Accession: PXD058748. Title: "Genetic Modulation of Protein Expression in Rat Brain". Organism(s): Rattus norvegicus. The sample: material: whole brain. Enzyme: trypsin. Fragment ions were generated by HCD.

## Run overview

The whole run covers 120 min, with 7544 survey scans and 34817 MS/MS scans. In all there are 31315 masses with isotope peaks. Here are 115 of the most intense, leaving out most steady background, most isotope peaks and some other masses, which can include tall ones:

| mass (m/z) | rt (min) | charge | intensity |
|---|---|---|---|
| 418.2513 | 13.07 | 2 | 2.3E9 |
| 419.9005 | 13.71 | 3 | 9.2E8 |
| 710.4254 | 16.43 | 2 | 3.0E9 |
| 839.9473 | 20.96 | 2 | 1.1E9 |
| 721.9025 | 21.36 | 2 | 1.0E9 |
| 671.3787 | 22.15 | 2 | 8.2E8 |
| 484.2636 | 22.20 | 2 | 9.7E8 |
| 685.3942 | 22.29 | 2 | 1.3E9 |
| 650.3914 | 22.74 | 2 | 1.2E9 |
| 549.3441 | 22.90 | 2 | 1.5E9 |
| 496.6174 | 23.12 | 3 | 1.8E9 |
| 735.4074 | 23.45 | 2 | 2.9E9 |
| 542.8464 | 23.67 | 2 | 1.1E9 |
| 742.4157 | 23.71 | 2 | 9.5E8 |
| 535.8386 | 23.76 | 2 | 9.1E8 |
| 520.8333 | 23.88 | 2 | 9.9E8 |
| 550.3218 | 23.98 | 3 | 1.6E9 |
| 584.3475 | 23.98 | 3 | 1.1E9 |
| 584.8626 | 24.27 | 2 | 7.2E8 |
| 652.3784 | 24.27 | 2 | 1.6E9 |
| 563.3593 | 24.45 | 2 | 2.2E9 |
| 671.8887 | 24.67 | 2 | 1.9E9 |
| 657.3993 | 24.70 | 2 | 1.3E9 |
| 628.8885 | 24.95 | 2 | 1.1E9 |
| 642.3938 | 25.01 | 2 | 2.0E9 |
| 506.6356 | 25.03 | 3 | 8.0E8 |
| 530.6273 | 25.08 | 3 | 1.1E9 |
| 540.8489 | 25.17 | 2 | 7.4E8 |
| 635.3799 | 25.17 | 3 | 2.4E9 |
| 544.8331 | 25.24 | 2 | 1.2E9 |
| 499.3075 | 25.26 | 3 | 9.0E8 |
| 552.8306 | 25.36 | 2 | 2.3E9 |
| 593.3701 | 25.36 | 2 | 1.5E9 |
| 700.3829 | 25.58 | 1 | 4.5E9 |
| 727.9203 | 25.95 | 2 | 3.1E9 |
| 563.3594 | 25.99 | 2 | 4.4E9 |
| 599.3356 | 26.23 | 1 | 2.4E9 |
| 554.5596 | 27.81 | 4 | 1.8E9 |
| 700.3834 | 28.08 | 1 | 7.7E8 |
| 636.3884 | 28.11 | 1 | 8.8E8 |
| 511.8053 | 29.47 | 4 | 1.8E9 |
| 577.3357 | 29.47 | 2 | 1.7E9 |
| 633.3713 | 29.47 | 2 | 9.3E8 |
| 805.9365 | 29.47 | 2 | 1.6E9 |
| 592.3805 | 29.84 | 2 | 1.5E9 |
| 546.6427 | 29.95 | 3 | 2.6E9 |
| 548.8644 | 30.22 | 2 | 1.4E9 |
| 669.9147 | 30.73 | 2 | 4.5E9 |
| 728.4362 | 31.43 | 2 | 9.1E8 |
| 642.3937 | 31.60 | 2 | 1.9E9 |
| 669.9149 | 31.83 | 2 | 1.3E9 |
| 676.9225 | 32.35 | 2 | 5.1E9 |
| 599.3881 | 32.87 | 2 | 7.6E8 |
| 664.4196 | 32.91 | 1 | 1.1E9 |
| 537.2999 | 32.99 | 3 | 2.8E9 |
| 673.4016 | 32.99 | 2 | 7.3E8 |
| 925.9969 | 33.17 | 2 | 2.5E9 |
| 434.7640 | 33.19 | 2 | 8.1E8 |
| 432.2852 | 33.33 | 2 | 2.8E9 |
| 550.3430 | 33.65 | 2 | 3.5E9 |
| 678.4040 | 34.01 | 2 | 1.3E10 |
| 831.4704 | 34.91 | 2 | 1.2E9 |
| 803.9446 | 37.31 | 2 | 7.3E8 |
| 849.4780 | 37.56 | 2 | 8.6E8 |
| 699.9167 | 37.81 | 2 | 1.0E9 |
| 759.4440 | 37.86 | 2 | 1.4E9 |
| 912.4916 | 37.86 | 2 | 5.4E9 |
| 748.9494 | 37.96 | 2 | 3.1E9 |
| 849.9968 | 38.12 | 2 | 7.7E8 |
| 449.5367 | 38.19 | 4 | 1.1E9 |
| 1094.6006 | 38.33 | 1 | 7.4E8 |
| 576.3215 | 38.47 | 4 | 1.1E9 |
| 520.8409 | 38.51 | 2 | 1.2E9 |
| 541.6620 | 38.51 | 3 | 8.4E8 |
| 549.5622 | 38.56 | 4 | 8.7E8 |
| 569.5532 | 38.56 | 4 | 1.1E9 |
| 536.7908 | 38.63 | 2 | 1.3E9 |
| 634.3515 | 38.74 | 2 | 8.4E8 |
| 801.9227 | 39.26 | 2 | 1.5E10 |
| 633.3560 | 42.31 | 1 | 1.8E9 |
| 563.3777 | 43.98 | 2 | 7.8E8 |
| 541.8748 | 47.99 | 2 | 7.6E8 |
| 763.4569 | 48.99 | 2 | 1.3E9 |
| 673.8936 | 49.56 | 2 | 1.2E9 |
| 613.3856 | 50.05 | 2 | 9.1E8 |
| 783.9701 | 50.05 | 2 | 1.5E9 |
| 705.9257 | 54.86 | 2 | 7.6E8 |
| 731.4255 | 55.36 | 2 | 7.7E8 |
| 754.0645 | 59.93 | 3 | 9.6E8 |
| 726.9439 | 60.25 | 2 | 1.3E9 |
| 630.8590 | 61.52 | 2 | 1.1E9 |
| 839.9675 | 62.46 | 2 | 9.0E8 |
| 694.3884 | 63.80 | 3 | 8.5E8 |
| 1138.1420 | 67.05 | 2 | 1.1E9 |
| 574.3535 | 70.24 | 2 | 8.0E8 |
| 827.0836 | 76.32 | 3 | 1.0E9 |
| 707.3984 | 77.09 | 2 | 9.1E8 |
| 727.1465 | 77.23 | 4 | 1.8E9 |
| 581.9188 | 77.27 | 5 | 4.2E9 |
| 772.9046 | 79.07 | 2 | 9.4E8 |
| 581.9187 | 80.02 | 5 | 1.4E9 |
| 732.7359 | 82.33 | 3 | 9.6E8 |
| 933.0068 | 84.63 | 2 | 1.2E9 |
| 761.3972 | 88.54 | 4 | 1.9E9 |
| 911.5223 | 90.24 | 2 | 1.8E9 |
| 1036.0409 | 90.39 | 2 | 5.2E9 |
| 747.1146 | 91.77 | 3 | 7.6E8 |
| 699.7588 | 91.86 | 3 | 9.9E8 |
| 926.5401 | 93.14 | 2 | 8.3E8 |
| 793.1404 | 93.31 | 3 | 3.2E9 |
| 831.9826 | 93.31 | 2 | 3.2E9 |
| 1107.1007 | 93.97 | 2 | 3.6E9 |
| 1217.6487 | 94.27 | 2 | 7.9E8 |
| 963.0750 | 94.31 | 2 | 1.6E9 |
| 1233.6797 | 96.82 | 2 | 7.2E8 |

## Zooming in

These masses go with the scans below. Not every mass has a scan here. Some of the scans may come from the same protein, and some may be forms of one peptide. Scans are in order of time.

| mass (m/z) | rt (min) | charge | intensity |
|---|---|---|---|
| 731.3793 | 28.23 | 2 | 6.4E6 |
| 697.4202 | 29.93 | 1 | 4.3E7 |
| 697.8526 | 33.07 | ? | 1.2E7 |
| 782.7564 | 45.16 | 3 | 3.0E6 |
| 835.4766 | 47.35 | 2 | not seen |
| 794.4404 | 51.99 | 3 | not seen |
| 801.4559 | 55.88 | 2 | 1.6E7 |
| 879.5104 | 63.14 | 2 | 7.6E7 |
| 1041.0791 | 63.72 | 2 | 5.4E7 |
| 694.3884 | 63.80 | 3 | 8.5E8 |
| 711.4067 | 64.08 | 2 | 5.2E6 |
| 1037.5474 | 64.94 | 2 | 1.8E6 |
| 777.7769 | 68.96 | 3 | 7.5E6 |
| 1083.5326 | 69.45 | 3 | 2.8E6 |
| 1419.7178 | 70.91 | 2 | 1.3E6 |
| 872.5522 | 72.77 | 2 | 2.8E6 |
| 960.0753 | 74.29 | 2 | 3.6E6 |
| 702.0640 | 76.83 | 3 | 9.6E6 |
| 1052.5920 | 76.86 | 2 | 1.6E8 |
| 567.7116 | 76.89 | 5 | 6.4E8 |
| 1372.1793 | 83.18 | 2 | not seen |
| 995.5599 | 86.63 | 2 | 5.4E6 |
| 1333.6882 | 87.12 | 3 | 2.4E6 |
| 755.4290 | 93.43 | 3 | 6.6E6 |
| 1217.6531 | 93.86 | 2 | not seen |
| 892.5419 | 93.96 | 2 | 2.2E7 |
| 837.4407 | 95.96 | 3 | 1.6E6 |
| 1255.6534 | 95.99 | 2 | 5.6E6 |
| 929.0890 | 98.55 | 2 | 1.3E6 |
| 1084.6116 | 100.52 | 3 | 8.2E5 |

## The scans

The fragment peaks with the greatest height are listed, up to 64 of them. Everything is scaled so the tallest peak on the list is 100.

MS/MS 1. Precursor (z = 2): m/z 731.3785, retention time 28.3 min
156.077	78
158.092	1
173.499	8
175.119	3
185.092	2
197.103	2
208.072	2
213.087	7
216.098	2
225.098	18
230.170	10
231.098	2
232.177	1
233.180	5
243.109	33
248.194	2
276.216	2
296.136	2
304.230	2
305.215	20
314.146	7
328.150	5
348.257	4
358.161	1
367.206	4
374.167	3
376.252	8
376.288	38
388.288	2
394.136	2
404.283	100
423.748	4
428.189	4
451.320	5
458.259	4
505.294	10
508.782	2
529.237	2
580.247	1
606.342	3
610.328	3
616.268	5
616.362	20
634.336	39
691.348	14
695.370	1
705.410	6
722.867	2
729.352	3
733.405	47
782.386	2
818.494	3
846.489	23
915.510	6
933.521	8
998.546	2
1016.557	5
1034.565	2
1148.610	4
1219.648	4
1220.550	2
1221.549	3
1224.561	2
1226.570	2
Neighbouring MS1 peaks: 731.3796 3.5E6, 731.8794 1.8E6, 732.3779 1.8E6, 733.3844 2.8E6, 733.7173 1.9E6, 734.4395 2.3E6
Hits:
#1 (+304.21)-AEEVLSTNASH: 99%
Protein: High mobility group nucleosome-binding domain-containing protein 3 (Hmgn3, Q66H40)
Identified fragments:
156.077 → y1
243.109 → y2
314.146 → y3
428.189 → y4
529.237 → y5
616.268 → y6
729.352 → y7
376.252 → b1
505.294 → b2
634.336 → b3
733.405 → b4
846.489 → b5
933.521 → b6
1034.565 → b7
1148.610 → b8
1219.648 → b9
225.098 → y2-H2O
296.136 → y3-H2O
915.510 → b6-H2O
1016.557 → b7-H2O
348.257 → a1
606.342 → a3
705.410 → a4
818.494 → a5
722.867 → parent-NH3++
216.098 → internal TN
358.161 → internal EEV
374.167 → internal STNA
305.215 → tag ion

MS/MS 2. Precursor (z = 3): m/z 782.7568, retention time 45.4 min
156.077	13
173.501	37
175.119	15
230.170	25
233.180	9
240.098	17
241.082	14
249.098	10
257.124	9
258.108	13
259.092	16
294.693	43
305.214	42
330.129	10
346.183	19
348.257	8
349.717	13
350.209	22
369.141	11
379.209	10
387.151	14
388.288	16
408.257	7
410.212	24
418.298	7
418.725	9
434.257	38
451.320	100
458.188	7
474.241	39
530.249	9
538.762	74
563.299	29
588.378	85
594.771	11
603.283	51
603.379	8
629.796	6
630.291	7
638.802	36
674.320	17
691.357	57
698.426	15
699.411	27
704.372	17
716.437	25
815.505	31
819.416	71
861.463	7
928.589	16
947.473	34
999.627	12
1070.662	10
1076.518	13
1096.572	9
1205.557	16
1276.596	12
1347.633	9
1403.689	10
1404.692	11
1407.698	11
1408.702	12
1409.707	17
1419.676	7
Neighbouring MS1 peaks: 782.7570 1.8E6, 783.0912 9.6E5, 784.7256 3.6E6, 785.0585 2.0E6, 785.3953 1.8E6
Hits:
#1 (+304.21)-EEQQQEEAAALVQHK(+304.21): 99%
Protein: WD repeat-containing protein 91 (Wdr91, B2RYI0)
Identified fragments:
451.320 → y1
588.378 → y2
294.693 → y2++
716.437 → y3
815.505 → y4
408.257 → y4++
928.589 → y5
999.627 → y6
1070.662 → y7
434.257 → b1
563.299 → b2
691.357 → b3
819.416 → b4
947.473 → b5
1076.518 → b6
1205.557 → b7
1276.596 → b8
1347.633 → b9
698.426 → y3-H2O
699.411 → y3-NH3
350.209 → y3-NH3++
240.098 → internal EQ-H2O
241.082 → internal EE-H2O
257.124 → internal QQ
258.108 → internal EQ
259.092 → internal EE
330.129 → internal EEA
369.141 → internal QEE-H2O
387.151 → internal QEE
458.188 → internal QEEA
305.214 → tag ion
Apparently also in the isolation window: (+304.21)-GLQEEPVEGFR (2+, m/z 782.92): y1 175.119, y3 379.209, b3 603.379, y6 704.372, b5 861.463

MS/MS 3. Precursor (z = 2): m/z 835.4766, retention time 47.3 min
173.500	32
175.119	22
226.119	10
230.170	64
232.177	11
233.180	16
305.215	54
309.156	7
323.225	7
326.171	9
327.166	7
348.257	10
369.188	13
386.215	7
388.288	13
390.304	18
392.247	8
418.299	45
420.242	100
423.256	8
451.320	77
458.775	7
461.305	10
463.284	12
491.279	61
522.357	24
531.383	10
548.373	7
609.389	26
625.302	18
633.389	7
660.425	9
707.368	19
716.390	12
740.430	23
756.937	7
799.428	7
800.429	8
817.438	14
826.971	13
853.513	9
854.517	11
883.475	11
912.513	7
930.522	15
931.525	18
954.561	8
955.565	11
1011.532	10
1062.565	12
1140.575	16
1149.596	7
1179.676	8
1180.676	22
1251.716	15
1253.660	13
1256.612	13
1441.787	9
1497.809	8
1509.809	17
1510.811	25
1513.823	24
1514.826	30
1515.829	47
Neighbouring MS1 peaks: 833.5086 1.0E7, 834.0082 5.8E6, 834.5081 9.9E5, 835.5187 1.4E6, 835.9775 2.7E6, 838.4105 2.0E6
Hits:
#1 (+304.21)-DAPQTIMSAK(+304.21): 99%
Protein: Nuclear receptor coactivator 7 (Ncoa7, F1LWN1)
Identified fragments:
451.320 → y1
522.357 → y2
609.389 → y3
740.430 → y4
853.513 → y5
954.561 → y6
1179.676 → y8
420.242 → b1
491.279 → b2
716.390 → b4
817.438 → b5
930.522 → b6
799.428 → b5-H2O
912.513 → b6-H2O
392.247 → a1
463.284 → a2
309.156 → internal PQT-H2O
327.166 → internal PQT
305.215 → tag ion

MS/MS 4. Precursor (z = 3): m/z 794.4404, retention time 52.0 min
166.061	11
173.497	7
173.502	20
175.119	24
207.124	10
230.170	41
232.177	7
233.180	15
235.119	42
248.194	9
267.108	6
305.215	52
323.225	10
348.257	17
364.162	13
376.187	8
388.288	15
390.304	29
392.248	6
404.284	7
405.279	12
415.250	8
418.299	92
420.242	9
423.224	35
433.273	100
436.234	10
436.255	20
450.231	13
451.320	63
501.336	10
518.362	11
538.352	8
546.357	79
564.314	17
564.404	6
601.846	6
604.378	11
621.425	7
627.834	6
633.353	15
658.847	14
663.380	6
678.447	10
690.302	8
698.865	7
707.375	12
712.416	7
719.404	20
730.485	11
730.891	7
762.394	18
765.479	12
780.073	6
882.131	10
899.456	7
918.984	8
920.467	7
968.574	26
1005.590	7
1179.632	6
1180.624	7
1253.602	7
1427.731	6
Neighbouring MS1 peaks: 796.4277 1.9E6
Hits:
#1 (+304.21)-QIPPLDPHENGNSGGIK(+304.21): 99%
Protein: Ras-related protein Rab-31 (Rab31, Q6GQP4)
Identified fragments:
451.320 → y1
564.404 → y2
621.425 → y3
678.447 → y4
765.479 → y5
1179.632 → y9
658.847 → y10++
707.375 → y11++
433.273 → b1
546.357 → b2
968.574 → b6
601.846 → b8++
698.865 → y11-NH3++
405.279 → a1
518.362 → a2
364.162 → internal PHE
423.224 → internal PPLD
305.215 → tag ion

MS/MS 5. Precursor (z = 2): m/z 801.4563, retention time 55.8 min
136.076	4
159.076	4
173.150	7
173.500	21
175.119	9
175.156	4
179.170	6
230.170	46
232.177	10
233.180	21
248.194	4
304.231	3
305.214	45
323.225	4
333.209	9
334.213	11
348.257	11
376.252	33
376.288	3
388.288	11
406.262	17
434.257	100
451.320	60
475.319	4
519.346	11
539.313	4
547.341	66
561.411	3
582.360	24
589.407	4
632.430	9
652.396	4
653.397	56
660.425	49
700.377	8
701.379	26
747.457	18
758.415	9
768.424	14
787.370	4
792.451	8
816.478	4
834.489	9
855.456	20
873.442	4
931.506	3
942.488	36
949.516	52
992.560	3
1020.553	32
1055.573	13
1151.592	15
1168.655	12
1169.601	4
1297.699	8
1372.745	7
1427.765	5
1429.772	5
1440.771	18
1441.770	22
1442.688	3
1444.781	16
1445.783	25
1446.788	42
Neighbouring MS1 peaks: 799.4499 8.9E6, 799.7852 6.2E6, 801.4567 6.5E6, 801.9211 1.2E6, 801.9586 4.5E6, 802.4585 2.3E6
Hits:
#1 (+304.21)-ELLSSDAMK(+304.21): 99%
Protein: Inositol polyphosphate-5-phosphatase A (Inpp5a, D3ZZX1)
Identified fragments:
451.320 → y1
582.360 → y2
653.397 → y3
768.424 → y4
855.456 → y5
942.488 → y6
1055.573 → y7
1168.655 → y8
434.257 → b1
547.341 → b2
660.425 → b3
747.457 → b4
834.489 → b5
949.516 → b6
1020.553 → b7
1151.592 → b8
816.478 → b5-H2O
931.506 → b6-H2O
406.262 → a1
519.346 → a2
632.430 → a3
992.560 → a7
792.451 → parent-H2O++
305.214 → tag ion

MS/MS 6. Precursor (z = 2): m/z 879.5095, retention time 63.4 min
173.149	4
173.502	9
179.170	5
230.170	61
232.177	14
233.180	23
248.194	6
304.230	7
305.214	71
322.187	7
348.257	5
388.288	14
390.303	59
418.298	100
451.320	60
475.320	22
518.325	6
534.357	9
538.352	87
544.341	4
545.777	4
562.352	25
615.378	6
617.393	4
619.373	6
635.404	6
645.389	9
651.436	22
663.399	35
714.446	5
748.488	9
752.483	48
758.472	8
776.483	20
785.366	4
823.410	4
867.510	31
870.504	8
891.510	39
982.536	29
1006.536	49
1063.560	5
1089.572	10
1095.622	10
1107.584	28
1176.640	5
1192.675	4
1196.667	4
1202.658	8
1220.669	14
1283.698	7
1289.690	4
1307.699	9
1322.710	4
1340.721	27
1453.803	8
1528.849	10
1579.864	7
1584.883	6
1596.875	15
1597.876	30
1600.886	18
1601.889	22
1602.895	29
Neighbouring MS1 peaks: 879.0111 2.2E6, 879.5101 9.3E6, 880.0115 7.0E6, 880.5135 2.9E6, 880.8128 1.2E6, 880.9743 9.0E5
Hits:
#1 (+304.21)-IGSTIDDTISK(+304.21): 99%
Protein: Clathrin interactor 1 (Clint1, A0A0G2JW94)
Identified fragments:
451.320 → y1
538.352 → y2
651.436 → y3
752.483 → y4
867.510 → y5
982.536 → y6
1095.622 → y7
1196.667 → y8
1283.698 → y9
1340.721 → y10
418.298 → b1
475.320 → b2
562.352 → b3
663.399 → b4
776.483 → b5
891.510 → b6
1006.536 → b7
1107.584 → b8
1220.669 → b9
1307.699 → b10
1322.710 → y10-H2O
544.341 → b3-H2O
645.389 → b4-H2O
758.472 → b5-H2O
1089.572 → b8-H2O
1202.658 → b9-H2O
1289.690 → b10-H2O
390.303 → a1
534.357 → a3
635.404 → a4
748.488 → a5
1192.675 → a9
870.504 → parent-H2O++
305.214 → tag ion

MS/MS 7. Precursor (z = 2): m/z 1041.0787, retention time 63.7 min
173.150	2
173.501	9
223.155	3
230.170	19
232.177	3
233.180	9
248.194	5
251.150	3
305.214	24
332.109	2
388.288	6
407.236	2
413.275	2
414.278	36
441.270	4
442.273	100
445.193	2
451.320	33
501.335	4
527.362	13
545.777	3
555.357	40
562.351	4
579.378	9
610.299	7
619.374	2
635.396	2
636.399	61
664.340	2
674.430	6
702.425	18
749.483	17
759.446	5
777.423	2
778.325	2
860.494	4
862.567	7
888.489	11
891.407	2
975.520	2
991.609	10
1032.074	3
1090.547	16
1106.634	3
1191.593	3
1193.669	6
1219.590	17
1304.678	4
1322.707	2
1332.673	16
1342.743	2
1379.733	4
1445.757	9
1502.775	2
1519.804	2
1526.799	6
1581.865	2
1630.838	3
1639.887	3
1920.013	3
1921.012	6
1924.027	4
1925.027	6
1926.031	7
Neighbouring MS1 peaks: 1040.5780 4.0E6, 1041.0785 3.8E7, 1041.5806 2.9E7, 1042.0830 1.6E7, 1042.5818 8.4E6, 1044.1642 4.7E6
Hits:
#1 (+304.21)-HIFGESDELIGQK(+304.21): 99%
Protein: Triosephosphate isomerase (Tpi1, P48500)
Identified fragments:
451.320 → y1
579.378 → y2
636.399 → y3
749.483 → y4
862.567 → y5
991.609 → y6
1106.634 → y7
1193.669 → y8
1322.707 → y9
1379.733 → y10
1526.799 → y11
1639.887 → y12
442.273 → b1
555.357 → b2
702.425 → b3
759.446 → b4
888.489 → b5
975.520 → b6
1090.547 → b7
545.777 → b7++
1219.590 → b8
610.299 → b8++
1332.673 → b9
1445.757 → b10
1502.775 → b11
1630.838 → b12
562.351 → y2-NH3
619.374 → y3-NH3
414.278 → a1
527.362 → a2
674.430 → a3
860.494 → a5
1191.593 → a8
1304.678 → a9
1032.074 → parent-H2O++
332.109 → internal ESD
445.193 → internal SDEL
305.214 → tag ion

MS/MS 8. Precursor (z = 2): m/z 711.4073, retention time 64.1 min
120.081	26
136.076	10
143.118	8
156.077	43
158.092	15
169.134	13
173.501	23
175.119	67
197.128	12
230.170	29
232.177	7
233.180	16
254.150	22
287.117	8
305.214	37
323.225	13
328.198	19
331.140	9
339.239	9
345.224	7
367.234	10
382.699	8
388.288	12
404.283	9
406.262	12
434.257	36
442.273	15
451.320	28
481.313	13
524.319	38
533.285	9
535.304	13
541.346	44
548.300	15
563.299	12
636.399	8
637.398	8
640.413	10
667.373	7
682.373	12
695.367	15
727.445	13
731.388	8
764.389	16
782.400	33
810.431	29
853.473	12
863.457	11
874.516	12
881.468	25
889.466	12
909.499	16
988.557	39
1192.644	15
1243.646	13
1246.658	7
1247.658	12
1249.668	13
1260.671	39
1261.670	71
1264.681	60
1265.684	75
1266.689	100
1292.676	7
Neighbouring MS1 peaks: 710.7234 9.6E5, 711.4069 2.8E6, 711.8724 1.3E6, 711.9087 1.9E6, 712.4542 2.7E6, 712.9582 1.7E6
Hits:
#1 (+304.21)-ENFSVPVGLR: 99%
Protein: 5'-3' exoribonuclease 1 (Xrn1, D4ABN8)
Identified fragments:
175.119 → y1
345.224 → y3
541.346 → y5
640.413 → y6
727.445 → y7
874.516 → y8
988.557 → y9
434.257 → b1
548.300 → b2
695.367 → b3
782.400 → b4
881.468 → b5
158.092 → y1-NH3
328.198 → y3-NH3
524.319 → y5-NH3
764.389 → b4-H2O
863.457 → b5-H2O
406.262 → a1
667.373 → a3
853.473 → a5
254.150 → internal PVG
367.234 → internal PVGL
120.081 → immonium F
305.214 → tag ion

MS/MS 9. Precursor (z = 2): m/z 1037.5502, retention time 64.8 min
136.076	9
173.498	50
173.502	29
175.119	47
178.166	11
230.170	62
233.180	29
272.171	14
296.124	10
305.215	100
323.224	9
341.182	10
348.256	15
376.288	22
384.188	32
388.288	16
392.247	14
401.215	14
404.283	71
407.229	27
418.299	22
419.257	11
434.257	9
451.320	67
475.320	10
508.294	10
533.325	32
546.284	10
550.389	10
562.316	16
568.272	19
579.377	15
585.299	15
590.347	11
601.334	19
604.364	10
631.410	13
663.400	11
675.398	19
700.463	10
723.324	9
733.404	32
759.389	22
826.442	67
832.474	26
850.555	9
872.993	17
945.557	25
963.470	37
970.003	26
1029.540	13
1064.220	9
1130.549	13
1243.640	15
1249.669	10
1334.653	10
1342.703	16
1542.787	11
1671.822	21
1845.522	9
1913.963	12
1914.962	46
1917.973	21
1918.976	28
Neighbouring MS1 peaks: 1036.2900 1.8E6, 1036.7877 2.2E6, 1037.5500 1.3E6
Hits:
#1 (+304.21)-VEAEVLSTDIQPSPER: 99%
Protein: [histone H3]-trimethyl-L-lysine(4) demethylase (Kdm5a, A0A096MJZ8)
Identified fragments:
175.119 → y1
401.215 → y3
585.299 → y5
826.442 → y7
404.283 → b1
533.325 → b2
604.364 → b3
733.404 → b4
832.474 → b5
945.557 → b6
384.188 → y3-NH3
568.272 → y5-NH3
376.288 → a1
305.215 → tag ion

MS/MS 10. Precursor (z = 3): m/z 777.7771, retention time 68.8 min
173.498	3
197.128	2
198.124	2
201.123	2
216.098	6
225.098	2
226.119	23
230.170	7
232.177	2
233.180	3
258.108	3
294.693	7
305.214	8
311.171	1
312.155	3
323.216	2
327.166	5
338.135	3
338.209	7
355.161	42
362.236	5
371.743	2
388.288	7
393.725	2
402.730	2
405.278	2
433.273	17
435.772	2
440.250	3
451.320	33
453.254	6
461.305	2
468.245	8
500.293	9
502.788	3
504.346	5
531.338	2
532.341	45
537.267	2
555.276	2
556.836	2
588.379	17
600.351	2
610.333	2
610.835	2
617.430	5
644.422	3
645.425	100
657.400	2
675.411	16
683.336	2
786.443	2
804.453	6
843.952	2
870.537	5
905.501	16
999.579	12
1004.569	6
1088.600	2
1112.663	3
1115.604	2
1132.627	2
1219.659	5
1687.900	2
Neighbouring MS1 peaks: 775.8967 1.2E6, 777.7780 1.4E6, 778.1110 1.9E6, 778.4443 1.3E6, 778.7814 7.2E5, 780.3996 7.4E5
Hits:
#1 (+304.21)-GAVLPQEISQVTESHK(+304.21): 99%
Protein: 5'-3' exoribonuclease 1 (Xrn1, D4ABN8)
Identified fragments:
451.320 → y1
588.379 → y2
294.693 → y2++
675.411 → y3
338.209 → y3++
804.453 → y4
402.730 → y4++
905.501 → y5
453.254 → y5++
1004.569 → y6
502.788 → y6++
1132.627 → y7
1219.659 → y8
610.333 → y8++
843.952 → y12++
362.236 → b1
433.273 → b2
532.341 → b3
645.425 → b4
870.537 → b6
999.579 → b7
1112.663 → b8
657.400 → y3-H2O
786.443 → y4-H2O
393.725 → y4-H2O++
1115.604 → y7-NH3
405.278 → a2
504.346 → a3
617.430 → a4
198.124 → internal PQ-CO
201.123 → internal IS
216.098 → internal SQ
225.098 → internal SH
226.119 → internal PQ
258.108 → internal QE
355.161 → internal PQE
468.245 → internal LPQE
555.276 → internal PQEIS
683.336 → internal PQEISQ
305.214 → tag ion
610.835 → y8++ iso1

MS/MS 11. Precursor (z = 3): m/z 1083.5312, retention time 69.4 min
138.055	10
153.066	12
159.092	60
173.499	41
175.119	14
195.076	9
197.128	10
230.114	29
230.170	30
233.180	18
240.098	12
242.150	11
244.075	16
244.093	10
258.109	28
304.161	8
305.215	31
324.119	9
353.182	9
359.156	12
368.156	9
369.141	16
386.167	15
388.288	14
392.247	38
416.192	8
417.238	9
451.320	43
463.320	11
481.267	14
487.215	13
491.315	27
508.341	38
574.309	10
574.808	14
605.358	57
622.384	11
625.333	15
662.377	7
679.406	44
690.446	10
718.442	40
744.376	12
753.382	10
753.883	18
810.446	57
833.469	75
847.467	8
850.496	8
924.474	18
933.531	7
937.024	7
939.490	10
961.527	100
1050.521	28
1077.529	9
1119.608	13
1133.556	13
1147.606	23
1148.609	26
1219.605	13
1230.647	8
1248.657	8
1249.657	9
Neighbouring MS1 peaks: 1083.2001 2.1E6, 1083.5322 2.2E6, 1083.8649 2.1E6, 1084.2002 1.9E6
Hits:
#1 (+304.21)-SVNLDQWTQEQIQC(+57.02)M(+15.99)QEMGNGK(+304.21): 90%
Protein: Small ArfGAP2 (Smap2, A0A8J8XM71)
Identified fragments:
451.320 → y1
508.341 → y2
622.384 → y3
679.406 → y4
810.446 → y5
939.490 → y6
392.247 → b1
491.315 → b2
605.358 → b3
718.442 → b4
833.469 → b5
961.527 → b6
1147.606 → b7
1248.657 → b8
662.377 → y4-NH3
1050.521 → y7-NH3
1230.647 → b8-H2O
463.320 → a2
690.446 → a4
933.531 → a6
1119.608 → a7
1077.529 → parent-H2O+++
230.114 → internal TQ
240.098 → internal QE-H2O
242.150 → internal QI
244.093 → internal DQ
258.109 → internal QE
359.156 → internal TQE
368.156 → internal QEQ-H2O
386.167 → internal QEQ
416.192 → internal QWT
487.215 → internal TQEQ
159.092 → immonium W
305.215 → tag ion
1148.609 → b7 iso1
1249.657 → b8 iso1

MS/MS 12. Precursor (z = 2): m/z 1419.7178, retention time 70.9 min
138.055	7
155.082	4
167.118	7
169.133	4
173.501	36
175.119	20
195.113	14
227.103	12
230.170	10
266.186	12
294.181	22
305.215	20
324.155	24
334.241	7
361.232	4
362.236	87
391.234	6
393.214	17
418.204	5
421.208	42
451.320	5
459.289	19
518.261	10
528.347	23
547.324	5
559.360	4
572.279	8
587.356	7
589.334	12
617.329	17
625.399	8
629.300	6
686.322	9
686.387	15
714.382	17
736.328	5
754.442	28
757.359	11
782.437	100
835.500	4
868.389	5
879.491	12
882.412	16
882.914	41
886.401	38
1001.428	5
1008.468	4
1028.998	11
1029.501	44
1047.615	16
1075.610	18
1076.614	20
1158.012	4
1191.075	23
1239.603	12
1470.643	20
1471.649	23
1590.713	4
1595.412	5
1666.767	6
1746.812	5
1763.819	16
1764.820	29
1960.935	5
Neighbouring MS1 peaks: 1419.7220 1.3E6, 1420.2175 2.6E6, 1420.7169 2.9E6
Hits:
#1 (+304.21)-GPPPEPPVPPVPGVSEDEAGGPGGADR: 99%
Protein: Adhesion G protein-coupled receptor L1 (Adgrl1, O88917)
Identified fragments:
175.119 → y1
418.204 → y4
572.279 → y6
629.300 → y7
686.322 → y8
757.359 → y9
886.401 → y10
1001.428 → y11
1470.643 → y16
1666.767 → y18
1763.819 → y19
882.412 → y19++
1028.998 → y22++
362.236 → b1
459.289 → b2
782.437 → b5
879.491 → b6
1075.610 → b8
868.389 → y10-H2O
334.241 → a1
528.347 → a3
754.442 → a5
1047.615 → a8
155.082 → internal PG
167.118 → internal PP-CO
195.113 → internal PP
227.103 → internal PE
294.181 → internal PPV
324.155 → internal PPE
391.234 → internal PPVP
421.208 → internal PPPE
518.261 → internal PPPEP
547.324 → internal PPVPGV
587.356 → internal PPVPPV
617.329 → internal PPEPPV
305.215 → tag ion
1076.614 → b8 iso1
1471.649 → y16 iso1
1764.820 → y19 iso1

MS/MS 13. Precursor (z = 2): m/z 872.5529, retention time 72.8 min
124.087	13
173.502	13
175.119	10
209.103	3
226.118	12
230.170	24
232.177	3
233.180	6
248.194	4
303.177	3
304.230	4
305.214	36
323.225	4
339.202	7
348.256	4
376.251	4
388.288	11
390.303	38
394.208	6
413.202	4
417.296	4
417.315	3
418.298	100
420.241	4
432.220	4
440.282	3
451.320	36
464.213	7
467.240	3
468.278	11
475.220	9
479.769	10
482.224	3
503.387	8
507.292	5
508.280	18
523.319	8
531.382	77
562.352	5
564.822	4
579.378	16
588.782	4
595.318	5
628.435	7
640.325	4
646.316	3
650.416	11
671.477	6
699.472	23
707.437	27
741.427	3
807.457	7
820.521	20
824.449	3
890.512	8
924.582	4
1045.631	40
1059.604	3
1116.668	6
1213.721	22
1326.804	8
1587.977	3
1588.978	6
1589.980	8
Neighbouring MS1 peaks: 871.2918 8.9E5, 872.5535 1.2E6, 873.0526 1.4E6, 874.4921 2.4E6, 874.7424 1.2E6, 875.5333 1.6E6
Hits:
#1 (+304.21)-ILPAPQLGAQK(+304.21): 99%
Protein: BCAS3 microtubule associated cell migration factor (Bcas3, A0A8I6GK77)
Identified fragments:
451.320 → y1
579.378 → y2
650.416 → y3
707.437 → y4
820.521 → y5
1045.631 → y7
523.319 → y7++
1116.668 → y8
1213.721 → y9
1326.804 → y10
418.298 → b1
531.382 → b2
628.435 → b3
699.472 → b4
924.582 → b6
562.352 → y2-NH3
390.303 → a1
503.387 → a2
671.477 → a4
226.118 → internal PQ
339.202 → internal PQL
394.208 → internal PAPQ
507.292 → internal PAPQL
595.318 → internal PQLGAQ
305.214 → tag ion

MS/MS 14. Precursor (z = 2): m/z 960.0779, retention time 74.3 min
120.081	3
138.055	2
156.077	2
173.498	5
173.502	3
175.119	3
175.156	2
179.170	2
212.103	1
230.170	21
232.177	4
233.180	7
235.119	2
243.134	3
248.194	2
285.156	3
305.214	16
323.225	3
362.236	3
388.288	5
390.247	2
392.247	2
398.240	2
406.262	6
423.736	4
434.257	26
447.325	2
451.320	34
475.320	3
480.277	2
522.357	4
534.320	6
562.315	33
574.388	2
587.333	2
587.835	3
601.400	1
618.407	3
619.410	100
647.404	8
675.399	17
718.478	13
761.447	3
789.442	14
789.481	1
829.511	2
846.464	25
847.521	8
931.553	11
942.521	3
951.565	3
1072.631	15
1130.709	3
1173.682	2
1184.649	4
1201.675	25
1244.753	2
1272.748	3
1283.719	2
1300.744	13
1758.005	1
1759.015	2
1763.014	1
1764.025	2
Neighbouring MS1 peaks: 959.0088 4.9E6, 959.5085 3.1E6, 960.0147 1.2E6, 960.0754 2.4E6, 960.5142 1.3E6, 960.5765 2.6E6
Hits:
#1 (+304.21)-EQINGIIEVPAK(+304.21): 99%
Protein: Glutamate receptor ionotropic, kainate 5 (Grik5, Q63273)
Identified fragments:
451.320 → y1
522.357 → y2
619.410 → y3
718.478 → y4
847.521 → y5
1130.709 → y8
1244.753 → y9
434.257 → b1
562.315 → b2
675.399 → b3
789.442 → b4
846.464 → b5
1072.631 → b7
1201.675 → b8
1300.744 → b9
601.400 → y3-H2O
829.511 → y5-H2O
942.521 → b6-NH3
1184.649 → b8-NH3
1283.719 → b9-NH3
406.262 → a1
534.320 → a2
647.404 → a3
761.447 → a4
1173.682 → a8
1272.748 → a9
951.565 → parent-NH3++
243.134 → internal IE
285.156 → internal ING
398.240 → internal INGI
305.214 → tag ion

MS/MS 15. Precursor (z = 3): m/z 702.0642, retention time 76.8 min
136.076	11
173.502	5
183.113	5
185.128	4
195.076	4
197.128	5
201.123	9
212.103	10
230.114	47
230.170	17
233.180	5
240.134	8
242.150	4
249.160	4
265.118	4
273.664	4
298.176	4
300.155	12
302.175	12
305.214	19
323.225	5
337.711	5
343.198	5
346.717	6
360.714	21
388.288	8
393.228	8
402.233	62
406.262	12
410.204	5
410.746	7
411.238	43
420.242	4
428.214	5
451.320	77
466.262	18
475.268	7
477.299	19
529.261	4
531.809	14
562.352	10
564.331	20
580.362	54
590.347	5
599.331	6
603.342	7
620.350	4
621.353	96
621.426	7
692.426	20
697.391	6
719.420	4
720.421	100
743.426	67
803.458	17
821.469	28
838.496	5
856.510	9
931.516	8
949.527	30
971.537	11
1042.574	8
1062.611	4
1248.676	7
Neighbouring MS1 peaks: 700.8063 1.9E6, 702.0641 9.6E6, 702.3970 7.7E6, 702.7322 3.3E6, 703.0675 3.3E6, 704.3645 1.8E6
Hits:
#1 (+304.21)-TASGVTQLADIYEK(+304.21): 99%
Protein: Calcium voltage-gated channel auxiliary subunit alpha2delta 1 (Cacna2d1, A0A0G2K8L7)
Identified fragments:
451.320 → y1
580.362 → y2
743.426 → y3
856.510 → y4
971.537 → y5
1042.574 → y6
406.262 → b1
477.299 → b2
564.331 → b3
621.353 → b4
720.421 → b5
821.469 → b6
949.527 → b7
1062.611 → b8
1248.676 → b10
562.352 → y2-H2O
838.496 → y4-H2O
420.242 → y4-NH3++
603.342 → b4-H2O
803.458 → b6-H2O
931.516 → b7-H2O
692.426 → a5
183.113 → internal VT-H2O
185.128 → internal LA
201.123 → internal VT
212.103 → internal TQ-H2O
230.114 → internal TQ
242.150 → internal QL
300.155 → internal LAD
343.198 → internal TQL
428.214 → internal QLAD
136.076 → immonium Y
305.214 → tag ion

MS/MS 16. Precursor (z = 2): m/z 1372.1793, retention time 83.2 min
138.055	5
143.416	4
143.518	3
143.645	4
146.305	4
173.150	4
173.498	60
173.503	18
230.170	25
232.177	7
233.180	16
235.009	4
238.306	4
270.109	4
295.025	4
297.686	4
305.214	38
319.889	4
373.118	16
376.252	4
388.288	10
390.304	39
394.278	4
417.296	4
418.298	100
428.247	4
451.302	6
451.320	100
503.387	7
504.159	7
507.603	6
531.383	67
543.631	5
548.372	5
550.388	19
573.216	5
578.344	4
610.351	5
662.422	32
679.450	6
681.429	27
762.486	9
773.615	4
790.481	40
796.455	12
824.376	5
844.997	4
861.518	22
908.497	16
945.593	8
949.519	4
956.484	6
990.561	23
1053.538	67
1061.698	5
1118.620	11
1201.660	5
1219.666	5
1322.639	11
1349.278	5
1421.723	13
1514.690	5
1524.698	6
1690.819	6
Hits:
#1 (+304.21)-LLMQAEQTSDGPDPC(+57.02)DMVK(+304.21): 99%
Protein: Calcium voltage-gated channel auxiliary subunit alpha2delta 1 (Cacna2d1, A0A0G2K8L7)
Identified fragments:
451.320 → y1
550.388 → y2
681.429 → y3
796.455 → y4
956.484 → y5
1053.538 → y6
1322.639 → y9
1524.698 → y11
418.298 → b1
531.383 → b2
662.422 → b3
790.481 → b4
861.518 → b5
990.561 → b6
1118.620 → b7
1219.666 → b8
1421.723 → b10
1690.819 → b13
1201.660 → b8-H2O
390.304 → a1
503.387 → a2
762.486 → a4
270.109 → internal DGP
373.118 → internal DPC(+57.02)
504.159 → internal PC(+57.02)DM
305.214 → tag ion

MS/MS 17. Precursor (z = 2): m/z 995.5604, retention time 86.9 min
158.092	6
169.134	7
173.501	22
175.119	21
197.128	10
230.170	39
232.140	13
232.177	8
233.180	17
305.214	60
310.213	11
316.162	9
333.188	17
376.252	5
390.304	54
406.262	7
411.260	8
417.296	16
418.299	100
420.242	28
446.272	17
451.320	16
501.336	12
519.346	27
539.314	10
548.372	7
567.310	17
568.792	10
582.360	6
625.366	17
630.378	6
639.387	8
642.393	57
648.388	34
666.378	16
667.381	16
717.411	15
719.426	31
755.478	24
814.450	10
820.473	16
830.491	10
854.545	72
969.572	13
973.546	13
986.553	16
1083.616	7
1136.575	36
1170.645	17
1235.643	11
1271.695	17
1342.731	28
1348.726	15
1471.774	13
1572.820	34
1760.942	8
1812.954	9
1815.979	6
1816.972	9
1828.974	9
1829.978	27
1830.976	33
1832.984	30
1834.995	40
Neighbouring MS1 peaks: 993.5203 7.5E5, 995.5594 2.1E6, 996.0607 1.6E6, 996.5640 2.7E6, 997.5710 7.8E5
Hits:
#1 (+304.21)-ITEATSNDVLPVLTGR: 99%
Protein: Type II inositol 3,4-bisphosphate 4-phosphatase (Inpp4b, Q9QWG5)
Identified fragments:
175.119 → y1
232.140 → y2
333.188 → y3
446.272 → y4
642.393 → y6
755.478 → y7
854.545 → y8
969.572 → y9
1083.616 → y10
1170.645 → y11
1271.695 → y12
1342.731 → y13
1471.774 → y14
1572.820 → y15
418.299 → b1
519.346 → b2
648.388 → b3
719.426 → b4
820.473 → b5
1136.575 → b8
1235.643 → b9
1348.726 → b10
158.092 → y1-NH3
316.162 → y3-NH3
625.366 → y6-NH3
501.336 → b2-H2O
630.378 → b3-H2O
390.304 → a1
986.553 → parent-H2O++
169.134 → internal PV-CO
197.128 → internal PV
310.213 → internal VLP
411.260 → internal PVLT
305.214 → tag ion

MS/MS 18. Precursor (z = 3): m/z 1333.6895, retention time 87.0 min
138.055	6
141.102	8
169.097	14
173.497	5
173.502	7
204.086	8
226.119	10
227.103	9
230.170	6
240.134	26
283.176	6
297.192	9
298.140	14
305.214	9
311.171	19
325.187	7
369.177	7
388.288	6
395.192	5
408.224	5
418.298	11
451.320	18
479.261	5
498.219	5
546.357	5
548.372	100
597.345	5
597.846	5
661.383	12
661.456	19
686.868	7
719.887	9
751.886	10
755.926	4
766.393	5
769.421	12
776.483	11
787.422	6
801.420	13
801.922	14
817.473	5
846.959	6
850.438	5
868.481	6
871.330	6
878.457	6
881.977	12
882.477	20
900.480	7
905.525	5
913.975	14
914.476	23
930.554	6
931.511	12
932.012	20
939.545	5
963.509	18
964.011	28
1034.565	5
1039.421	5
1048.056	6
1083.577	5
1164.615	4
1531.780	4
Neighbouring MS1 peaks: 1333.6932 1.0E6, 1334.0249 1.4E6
Hits:
#1 (+304.21)-IQDVGLM(+15.99)PM(+15.99)GGMVPGAVPAAAPAPEAAEEEDLPK(+304.21): 35%
#2 (+304.21)-IQDVGLM(+15.99)PMGGM(+15.99)VPGAVPAAAPAPEAAEEEDLPK(+304.21): 30%
#3 (+304.21)-IQDVGLMPM(+15.99)GGM(+15.99)VPGAVPAAAPAPEAAEEEDLPK(+304.21): 25%
Protein: Large ribosomal subunit protein bL12m (Mrpl12, D3ZXF9)
Identified fragments for the leading candidate:
451.320 → y1
548.372 → y2
661.456 → y3
776.483 → y4
905.525 → y5
1034.565 → y6
1531.780 → y11
766.393 → y11++
850.438 → y13++
418.298 → b1
546.357 → b2
661.383 → b3
817.473 → b5
930.554 → b6
226.119 → internal PGA
240.134 → internal PAA
298.140 → internal APE
311.171 → internal PAAA
325.187 → internal VPGA
369.177 → internal APEA
395.192 → internal PAPE
408.224 → internal PAAAP
479.261 → internal PAAAPA
498.219 → internal PEAAE
305.214 → tag ion

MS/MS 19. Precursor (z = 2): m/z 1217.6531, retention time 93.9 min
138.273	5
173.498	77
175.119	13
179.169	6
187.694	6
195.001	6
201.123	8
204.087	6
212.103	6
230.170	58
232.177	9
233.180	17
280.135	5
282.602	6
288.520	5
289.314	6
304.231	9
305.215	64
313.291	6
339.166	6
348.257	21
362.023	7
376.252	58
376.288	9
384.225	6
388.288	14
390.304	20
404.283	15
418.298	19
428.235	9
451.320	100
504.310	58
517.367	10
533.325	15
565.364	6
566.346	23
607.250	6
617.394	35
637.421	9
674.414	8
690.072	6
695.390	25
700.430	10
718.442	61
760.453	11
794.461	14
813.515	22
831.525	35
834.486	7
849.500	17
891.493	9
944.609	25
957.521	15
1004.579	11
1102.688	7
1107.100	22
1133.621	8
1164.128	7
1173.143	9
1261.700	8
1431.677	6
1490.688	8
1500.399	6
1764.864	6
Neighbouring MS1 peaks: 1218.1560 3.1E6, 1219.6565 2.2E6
Hits:
#1 (+304.21)-AQLTLLGTEMDYVEDK(+304.21): 99%
Protein: Iron-sulfur cluster assembly 1 homolog, mitochondrial (Isca1, Q80W96)
Identified fragments:
451.320 → y1
566.346 → y2
695.390 → y3
794.461 → y4
957.521 → y5
1490.688 → y10
376.252 → b1
504.310 → b2
617.394 → b3
718.442 → b4
831.525 → b5
944.609 → b6
1102.688 → b8
700.430 → b4-H2O
813.515 → b5-H2O
348.257 → a1
305.215 → tag ion

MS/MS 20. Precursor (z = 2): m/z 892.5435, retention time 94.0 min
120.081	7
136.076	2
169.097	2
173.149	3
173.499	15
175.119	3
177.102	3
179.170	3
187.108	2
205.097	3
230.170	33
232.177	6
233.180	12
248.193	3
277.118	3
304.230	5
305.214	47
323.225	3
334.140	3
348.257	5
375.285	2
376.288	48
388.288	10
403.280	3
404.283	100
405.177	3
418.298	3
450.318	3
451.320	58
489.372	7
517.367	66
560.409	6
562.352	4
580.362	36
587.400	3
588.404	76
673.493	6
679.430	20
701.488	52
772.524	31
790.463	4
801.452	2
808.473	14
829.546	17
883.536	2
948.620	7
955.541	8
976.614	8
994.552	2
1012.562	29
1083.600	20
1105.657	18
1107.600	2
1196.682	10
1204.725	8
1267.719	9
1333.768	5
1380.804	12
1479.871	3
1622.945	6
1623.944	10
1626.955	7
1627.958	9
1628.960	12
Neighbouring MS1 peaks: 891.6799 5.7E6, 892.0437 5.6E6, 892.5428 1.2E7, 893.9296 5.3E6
Hits:
#1 (+304.21)-VLALAGFEVEK(+304.21): 99%
Protein: Protein LZIC (Lzic, Q5PQN7)
Identified fragments:
451.320 → y1
580.362 → y2
679.430 → y3
808.473 → y4
955.541 → y5
1012.562 → y6
1083.600 → y7
1196.682 → y8
1267.719 → y9
1380.804 → y10
404.283 → b1
517.367 → b2
588.404 → b3
701.488 → b4
772.524 → b5
829.546 → b6
976.614 → b7
1105.657 → b8
1204.725 → b9
1333.768 → b10
562.352 → y2-H2O
790.463 → y4-H2O
994.552 → y6-H2O
376.288 → a1
489.372 → a2
560.409 → a3
673.493 → a4
948.620 → a7
883.536 → parent-H2O++
177.102 → internal GF-CO
205.097 → internal GF
277.118 → internal FE
334.140 → internal GFE
405.177 → internal AGFE
120.081 → immonium F
305.214 → tag ion

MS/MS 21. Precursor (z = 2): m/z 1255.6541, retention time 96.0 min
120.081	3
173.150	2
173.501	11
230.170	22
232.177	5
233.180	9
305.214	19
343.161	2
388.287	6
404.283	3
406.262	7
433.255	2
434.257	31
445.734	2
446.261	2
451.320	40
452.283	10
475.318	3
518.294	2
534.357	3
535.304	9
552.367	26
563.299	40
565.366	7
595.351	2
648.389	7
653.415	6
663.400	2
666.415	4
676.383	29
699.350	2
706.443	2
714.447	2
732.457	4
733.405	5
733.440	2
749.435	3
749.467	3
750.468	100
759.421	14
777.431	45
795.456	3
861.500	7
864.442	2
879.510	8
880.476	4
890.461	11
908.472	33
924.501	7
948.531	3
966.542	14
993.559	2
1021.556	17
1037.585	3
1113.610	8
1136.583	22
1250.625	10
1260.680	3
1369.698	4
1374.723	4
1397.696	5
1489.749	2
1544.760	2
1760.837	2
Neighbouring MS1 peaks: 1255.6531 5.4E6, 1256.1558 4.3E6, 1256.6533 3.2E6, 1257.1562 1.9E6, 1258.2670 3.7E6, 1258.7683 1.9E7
Hits:
#1 (+304.21)-EELTMIDNFFSEPTTK(+304.21): 99%
Protein: Nuclear receptor coactivator 7 (Ncoa7, F1LWN1)
Identified fragments:
451.320 → y1
552.367 → y2
653.415 → y3
750.468 → y4
879.510 → y5
966.542 → y6
1113.610 → y7
1260.680 → y8
1374.723 → y9
1489.749 → y10
434.257 → b1
563.299 → b2
676.383 → b3
777.431 → b4
908.472 → b5
1021.556 → b6
1136.583 → b7
1250.625 → b8
1397.696 → b9
1544.760 → b10
1760.837 → b12
534.357 → y2-H2O
732.457 → y4-H2O
733.440 → y4-NH3
861.500 → y5-H2O
948.531 → y6-H2O
759.421 → b4-H2O
890.461 → b5-H2O
406.262 → a1
535.304 → a2
648.389 → a3
749.435 → a4
880.476 → a5
993.559 → a6
1369.698 → a9
343.161 → internal IDN
120.081 → immonium F
305.214 → tag ion

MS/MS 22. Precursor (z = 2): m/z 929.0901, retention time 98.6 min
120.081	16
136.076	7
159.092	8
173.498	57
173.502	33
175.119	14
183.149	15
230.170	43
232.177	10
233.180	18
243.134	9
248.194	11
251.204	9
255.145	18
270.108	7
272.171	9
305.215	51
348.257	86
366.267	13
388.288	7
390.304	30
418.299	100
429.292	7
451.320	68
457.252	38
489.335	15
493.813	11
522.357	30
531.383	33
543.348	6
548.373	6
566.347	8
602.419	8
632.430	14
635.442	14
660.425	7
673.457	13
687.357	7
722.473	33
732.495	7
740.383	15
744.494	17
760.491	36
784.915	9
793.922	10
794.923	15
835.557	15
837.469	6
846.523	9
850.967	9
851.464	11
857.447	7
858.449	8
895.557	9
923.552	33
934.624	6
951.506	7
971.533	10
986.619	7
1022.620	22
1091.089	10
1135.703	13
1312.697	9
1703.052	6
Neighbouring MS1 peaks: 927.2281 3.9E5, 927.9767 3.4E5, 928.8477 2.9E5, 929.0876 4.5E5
Hits:
#1 (+304.21)-LLTQYVLSLAK(+304.21): 99%
Protein: AP-3 complex subunit beta (Ap3b2, A0ABK0LE23)
Identified fragments:
451.320 → y1
522.357 → y2
635.442 → y3
722.473 → y4
835.557 → y5
934.624 → y6
418.299 → b1
531.383 → b2
632.430 → b3
760.491 → b4
923.552 → b5
1022.620 → b6
1135.703 → b7
390.304 → a1
732.495 → a4
895.557 → a5
136.076 → immonium Y
305.215 → tag ion

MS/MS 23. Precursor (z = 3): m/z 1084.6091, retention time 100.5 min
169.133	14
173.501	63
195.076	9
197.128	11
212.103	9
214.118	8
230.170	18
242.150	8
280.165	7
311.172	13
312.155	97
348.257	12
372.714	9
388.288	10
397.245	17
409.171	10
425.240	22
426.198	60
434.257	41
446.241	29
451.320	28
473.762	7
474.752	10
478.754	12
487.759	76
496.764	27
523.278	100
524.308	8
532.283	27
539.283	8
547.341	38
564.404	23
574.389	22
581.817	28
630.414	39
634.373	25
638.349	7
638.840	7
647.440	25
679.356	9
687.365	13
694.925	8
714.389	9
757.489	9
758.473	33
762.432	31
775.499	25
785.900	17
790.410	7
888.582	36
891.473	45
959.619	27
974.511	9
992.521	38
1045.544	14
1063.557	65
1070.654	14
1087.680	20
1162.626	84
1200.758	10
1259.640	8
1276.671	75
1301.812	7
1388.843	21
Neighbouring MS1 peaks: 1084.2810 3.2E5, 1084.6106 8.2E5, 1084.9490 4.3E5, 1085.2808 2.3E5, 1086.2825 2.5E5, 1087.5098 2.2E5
Hits:
#1 (+304.21)-EISQETAVNPVDIVSTLQALQM(+15.99)LK(+304.21): 90%
Protein: Histone acetyltransferase KAT7 (Kat7, Q810T5)
Identified fragments:
451.320 → y1
564.404 → y2
434.257 → b1
547.341 → b2
634.373 → b3
762.432 → b4
891.473 → b5
992.521 → b6
1063.557 → b7
1162.626 → b8
1276.671 → b9
647.440 → y3-CH4SO
775.499 → y4-CH4SO
888.582 → y5-CH4SO
959.619 → y6-CH4SO
1087.680 → y7-CH4SO
1200.758 → y8-CH4SO
1301.812 → y9-CH4SO
1388.843 → y10-CH4SO
974.511 → b6-H2O
1045.544 → b7-H2O
1259.640 → b9-NH3
311.172 → internal VNP
312.155 → internal PVD
425.240 → internal PVDI
426.198 → internal NPVD
524.308 → internal PVDIV

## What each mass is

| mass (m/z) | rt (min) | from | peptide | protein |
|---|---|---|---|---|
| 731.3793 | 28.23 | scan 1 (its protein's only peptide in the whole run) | (+304.21)-AEEVLSTNASH | Hmgn3 (rests on one peptide) |
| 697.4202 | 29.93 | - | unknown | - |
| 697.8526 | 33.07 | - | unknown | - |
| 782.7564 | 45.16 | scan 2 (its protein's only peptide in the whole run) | (+304.21)-EEQQQEEAAALVQHK(+304.21) | Wdr91 (rests on one peptide) |
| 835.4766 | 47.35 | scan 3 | (+304.21)-DAPQTIMSAK(+304.21) | Ncoa7 |
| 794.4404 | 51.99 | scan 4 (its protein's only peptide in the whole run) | (+304.21)-QIPPLDPHENGNSGGIK(+304.21) | Rab31 (rests on one peptide) |
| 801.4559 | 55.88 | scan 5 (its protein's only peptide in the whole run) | (+304.21)-ELLSSDAMK(+304.21) | Inpp5a (rests on one peptide) |
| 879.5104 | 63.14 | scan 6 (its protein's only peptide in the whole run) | (+304.21)-IGSTIDDTISK(+304.21) | Clint1 (rests on one peptide) |
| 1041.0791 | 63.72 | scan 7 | (+304.21)-HIFGESDELIGQK(+304.21) | Tpi1 |
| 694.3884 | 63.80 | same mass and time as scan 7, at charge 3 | (+304.21)-HIFGESDELIGQK(+304.21) | Tpi1 |
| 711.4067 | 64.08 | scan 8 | (+304.21)-ENFSVPVGLR | Xrn1 |
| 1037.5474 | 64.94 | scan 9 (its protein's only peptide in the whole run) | (+304.21)-VEAEVLSTDIQPSPER | Kdm5a (rests on one peptide) |
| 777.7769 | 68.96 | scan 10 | (+304.21)-GAVLPQEISQVTESHK(+304.21) | Xrn1 |
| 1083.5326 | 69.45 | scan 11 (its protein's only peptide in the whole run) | (+304.21)-SVNLDQWTQEQIQC(+57.02)M(+15.99)QEMGNGK(+304.21) | Smap2 (rests on one peptide) |
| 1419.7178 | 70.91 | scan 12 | (+304.21)-GPPPEPPVPPVPGVSEDEAGGPGGADR | Adgrl1 |
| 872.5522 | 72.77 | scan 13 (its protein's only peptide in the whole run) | (+304.21)-ILPAPQLGAQK(+304.21) | Bcas3 (rests on one peptide) |
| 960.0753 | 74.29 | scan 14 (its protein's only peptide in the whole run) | (+304.21)-EQINGIIEVPAK(+304.21) | Grik5 (rests on one peptide) |
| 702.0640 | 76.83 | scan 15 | (+304.21)-TASGVTQLADIYEK(+304.21) | Cacna2d1 |
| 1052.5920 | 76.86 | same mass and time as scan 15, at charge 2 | (+304.21)-TASGVTQLADIYEK(+304.21) | Cacna2d1 |
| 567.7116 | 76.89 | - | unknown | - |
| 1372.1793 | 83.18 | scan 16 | (+304.21)-LLMQAEQTSDGPDPC(+57.02)DMVK(+304.21) | Cacna2d1 |
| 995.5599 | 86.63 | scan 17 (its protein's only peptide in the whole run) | (+304.21)-ITEATSNDVLPVLTGR | Inpp4b (rests on one peptide) |
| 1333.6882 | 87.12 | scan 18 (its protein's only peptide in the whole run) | (+304.21)-IQDVGLM(+15.99)PM(+15.99)GGMVPGAVPAAAPAPEAAEEEDLPK(+304.21) (site uncertain) | Mrpl12 (rests on one peptide) |
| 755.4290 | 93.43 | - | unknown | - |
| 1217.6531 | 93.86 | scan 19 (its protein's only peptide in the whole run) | (+304.21)-AQLTLLGTEMDYVEDK(+304.21) | Isca1 (rests on one peptide) |
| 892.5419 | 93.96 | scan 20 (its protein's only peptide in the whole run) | (+304.21)-VLALAGFEVEK(+304.21) | Lzic (rests on one peptide) |
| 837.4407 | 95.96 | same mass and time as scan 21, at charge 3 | (+304.21)-EELTMIDNFFSEPTTK(+304.21) | Ncoa7 |
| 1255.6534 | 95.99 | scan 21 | (+304.21)-EELTMIDNFFSEPTTK(+304.21) | Ncoa7 |
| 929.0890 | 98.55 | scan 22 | (+304.21)-LLTQYVLSLAK(+304.21) | Ap3b2 |
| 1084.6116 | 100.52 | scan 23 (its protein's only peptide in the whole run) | (+304.21)-EISQETAVNPVDIVSTLQALQM(+15.99)LK(+304.21) | Kat7 (rests on one peptide) |

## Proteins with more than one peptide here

- Scans 3 and 21: 2 peptides of Nuclear receptor coactivator 7 (Ncoa7, F1LWN1). These scans cover residues 450-459 and 731-746 of its 968 residues.
- Scans 8 and 10: 2 peptides of 5'-3' exoribonuclease 1 (Xrn1, D4ABN8). These scans cover residues 1114-1123 and 1257-1272 of its 1719 residues.
- Scans 15 and 16: 2 peptides of Calcium voltage-gated channel auxiliary subunit alpha2delta 1 (Cacna2d1, A0A0G2K8L7). These scans cover residues 50-63 and 1030-1048 of its 1103 residues.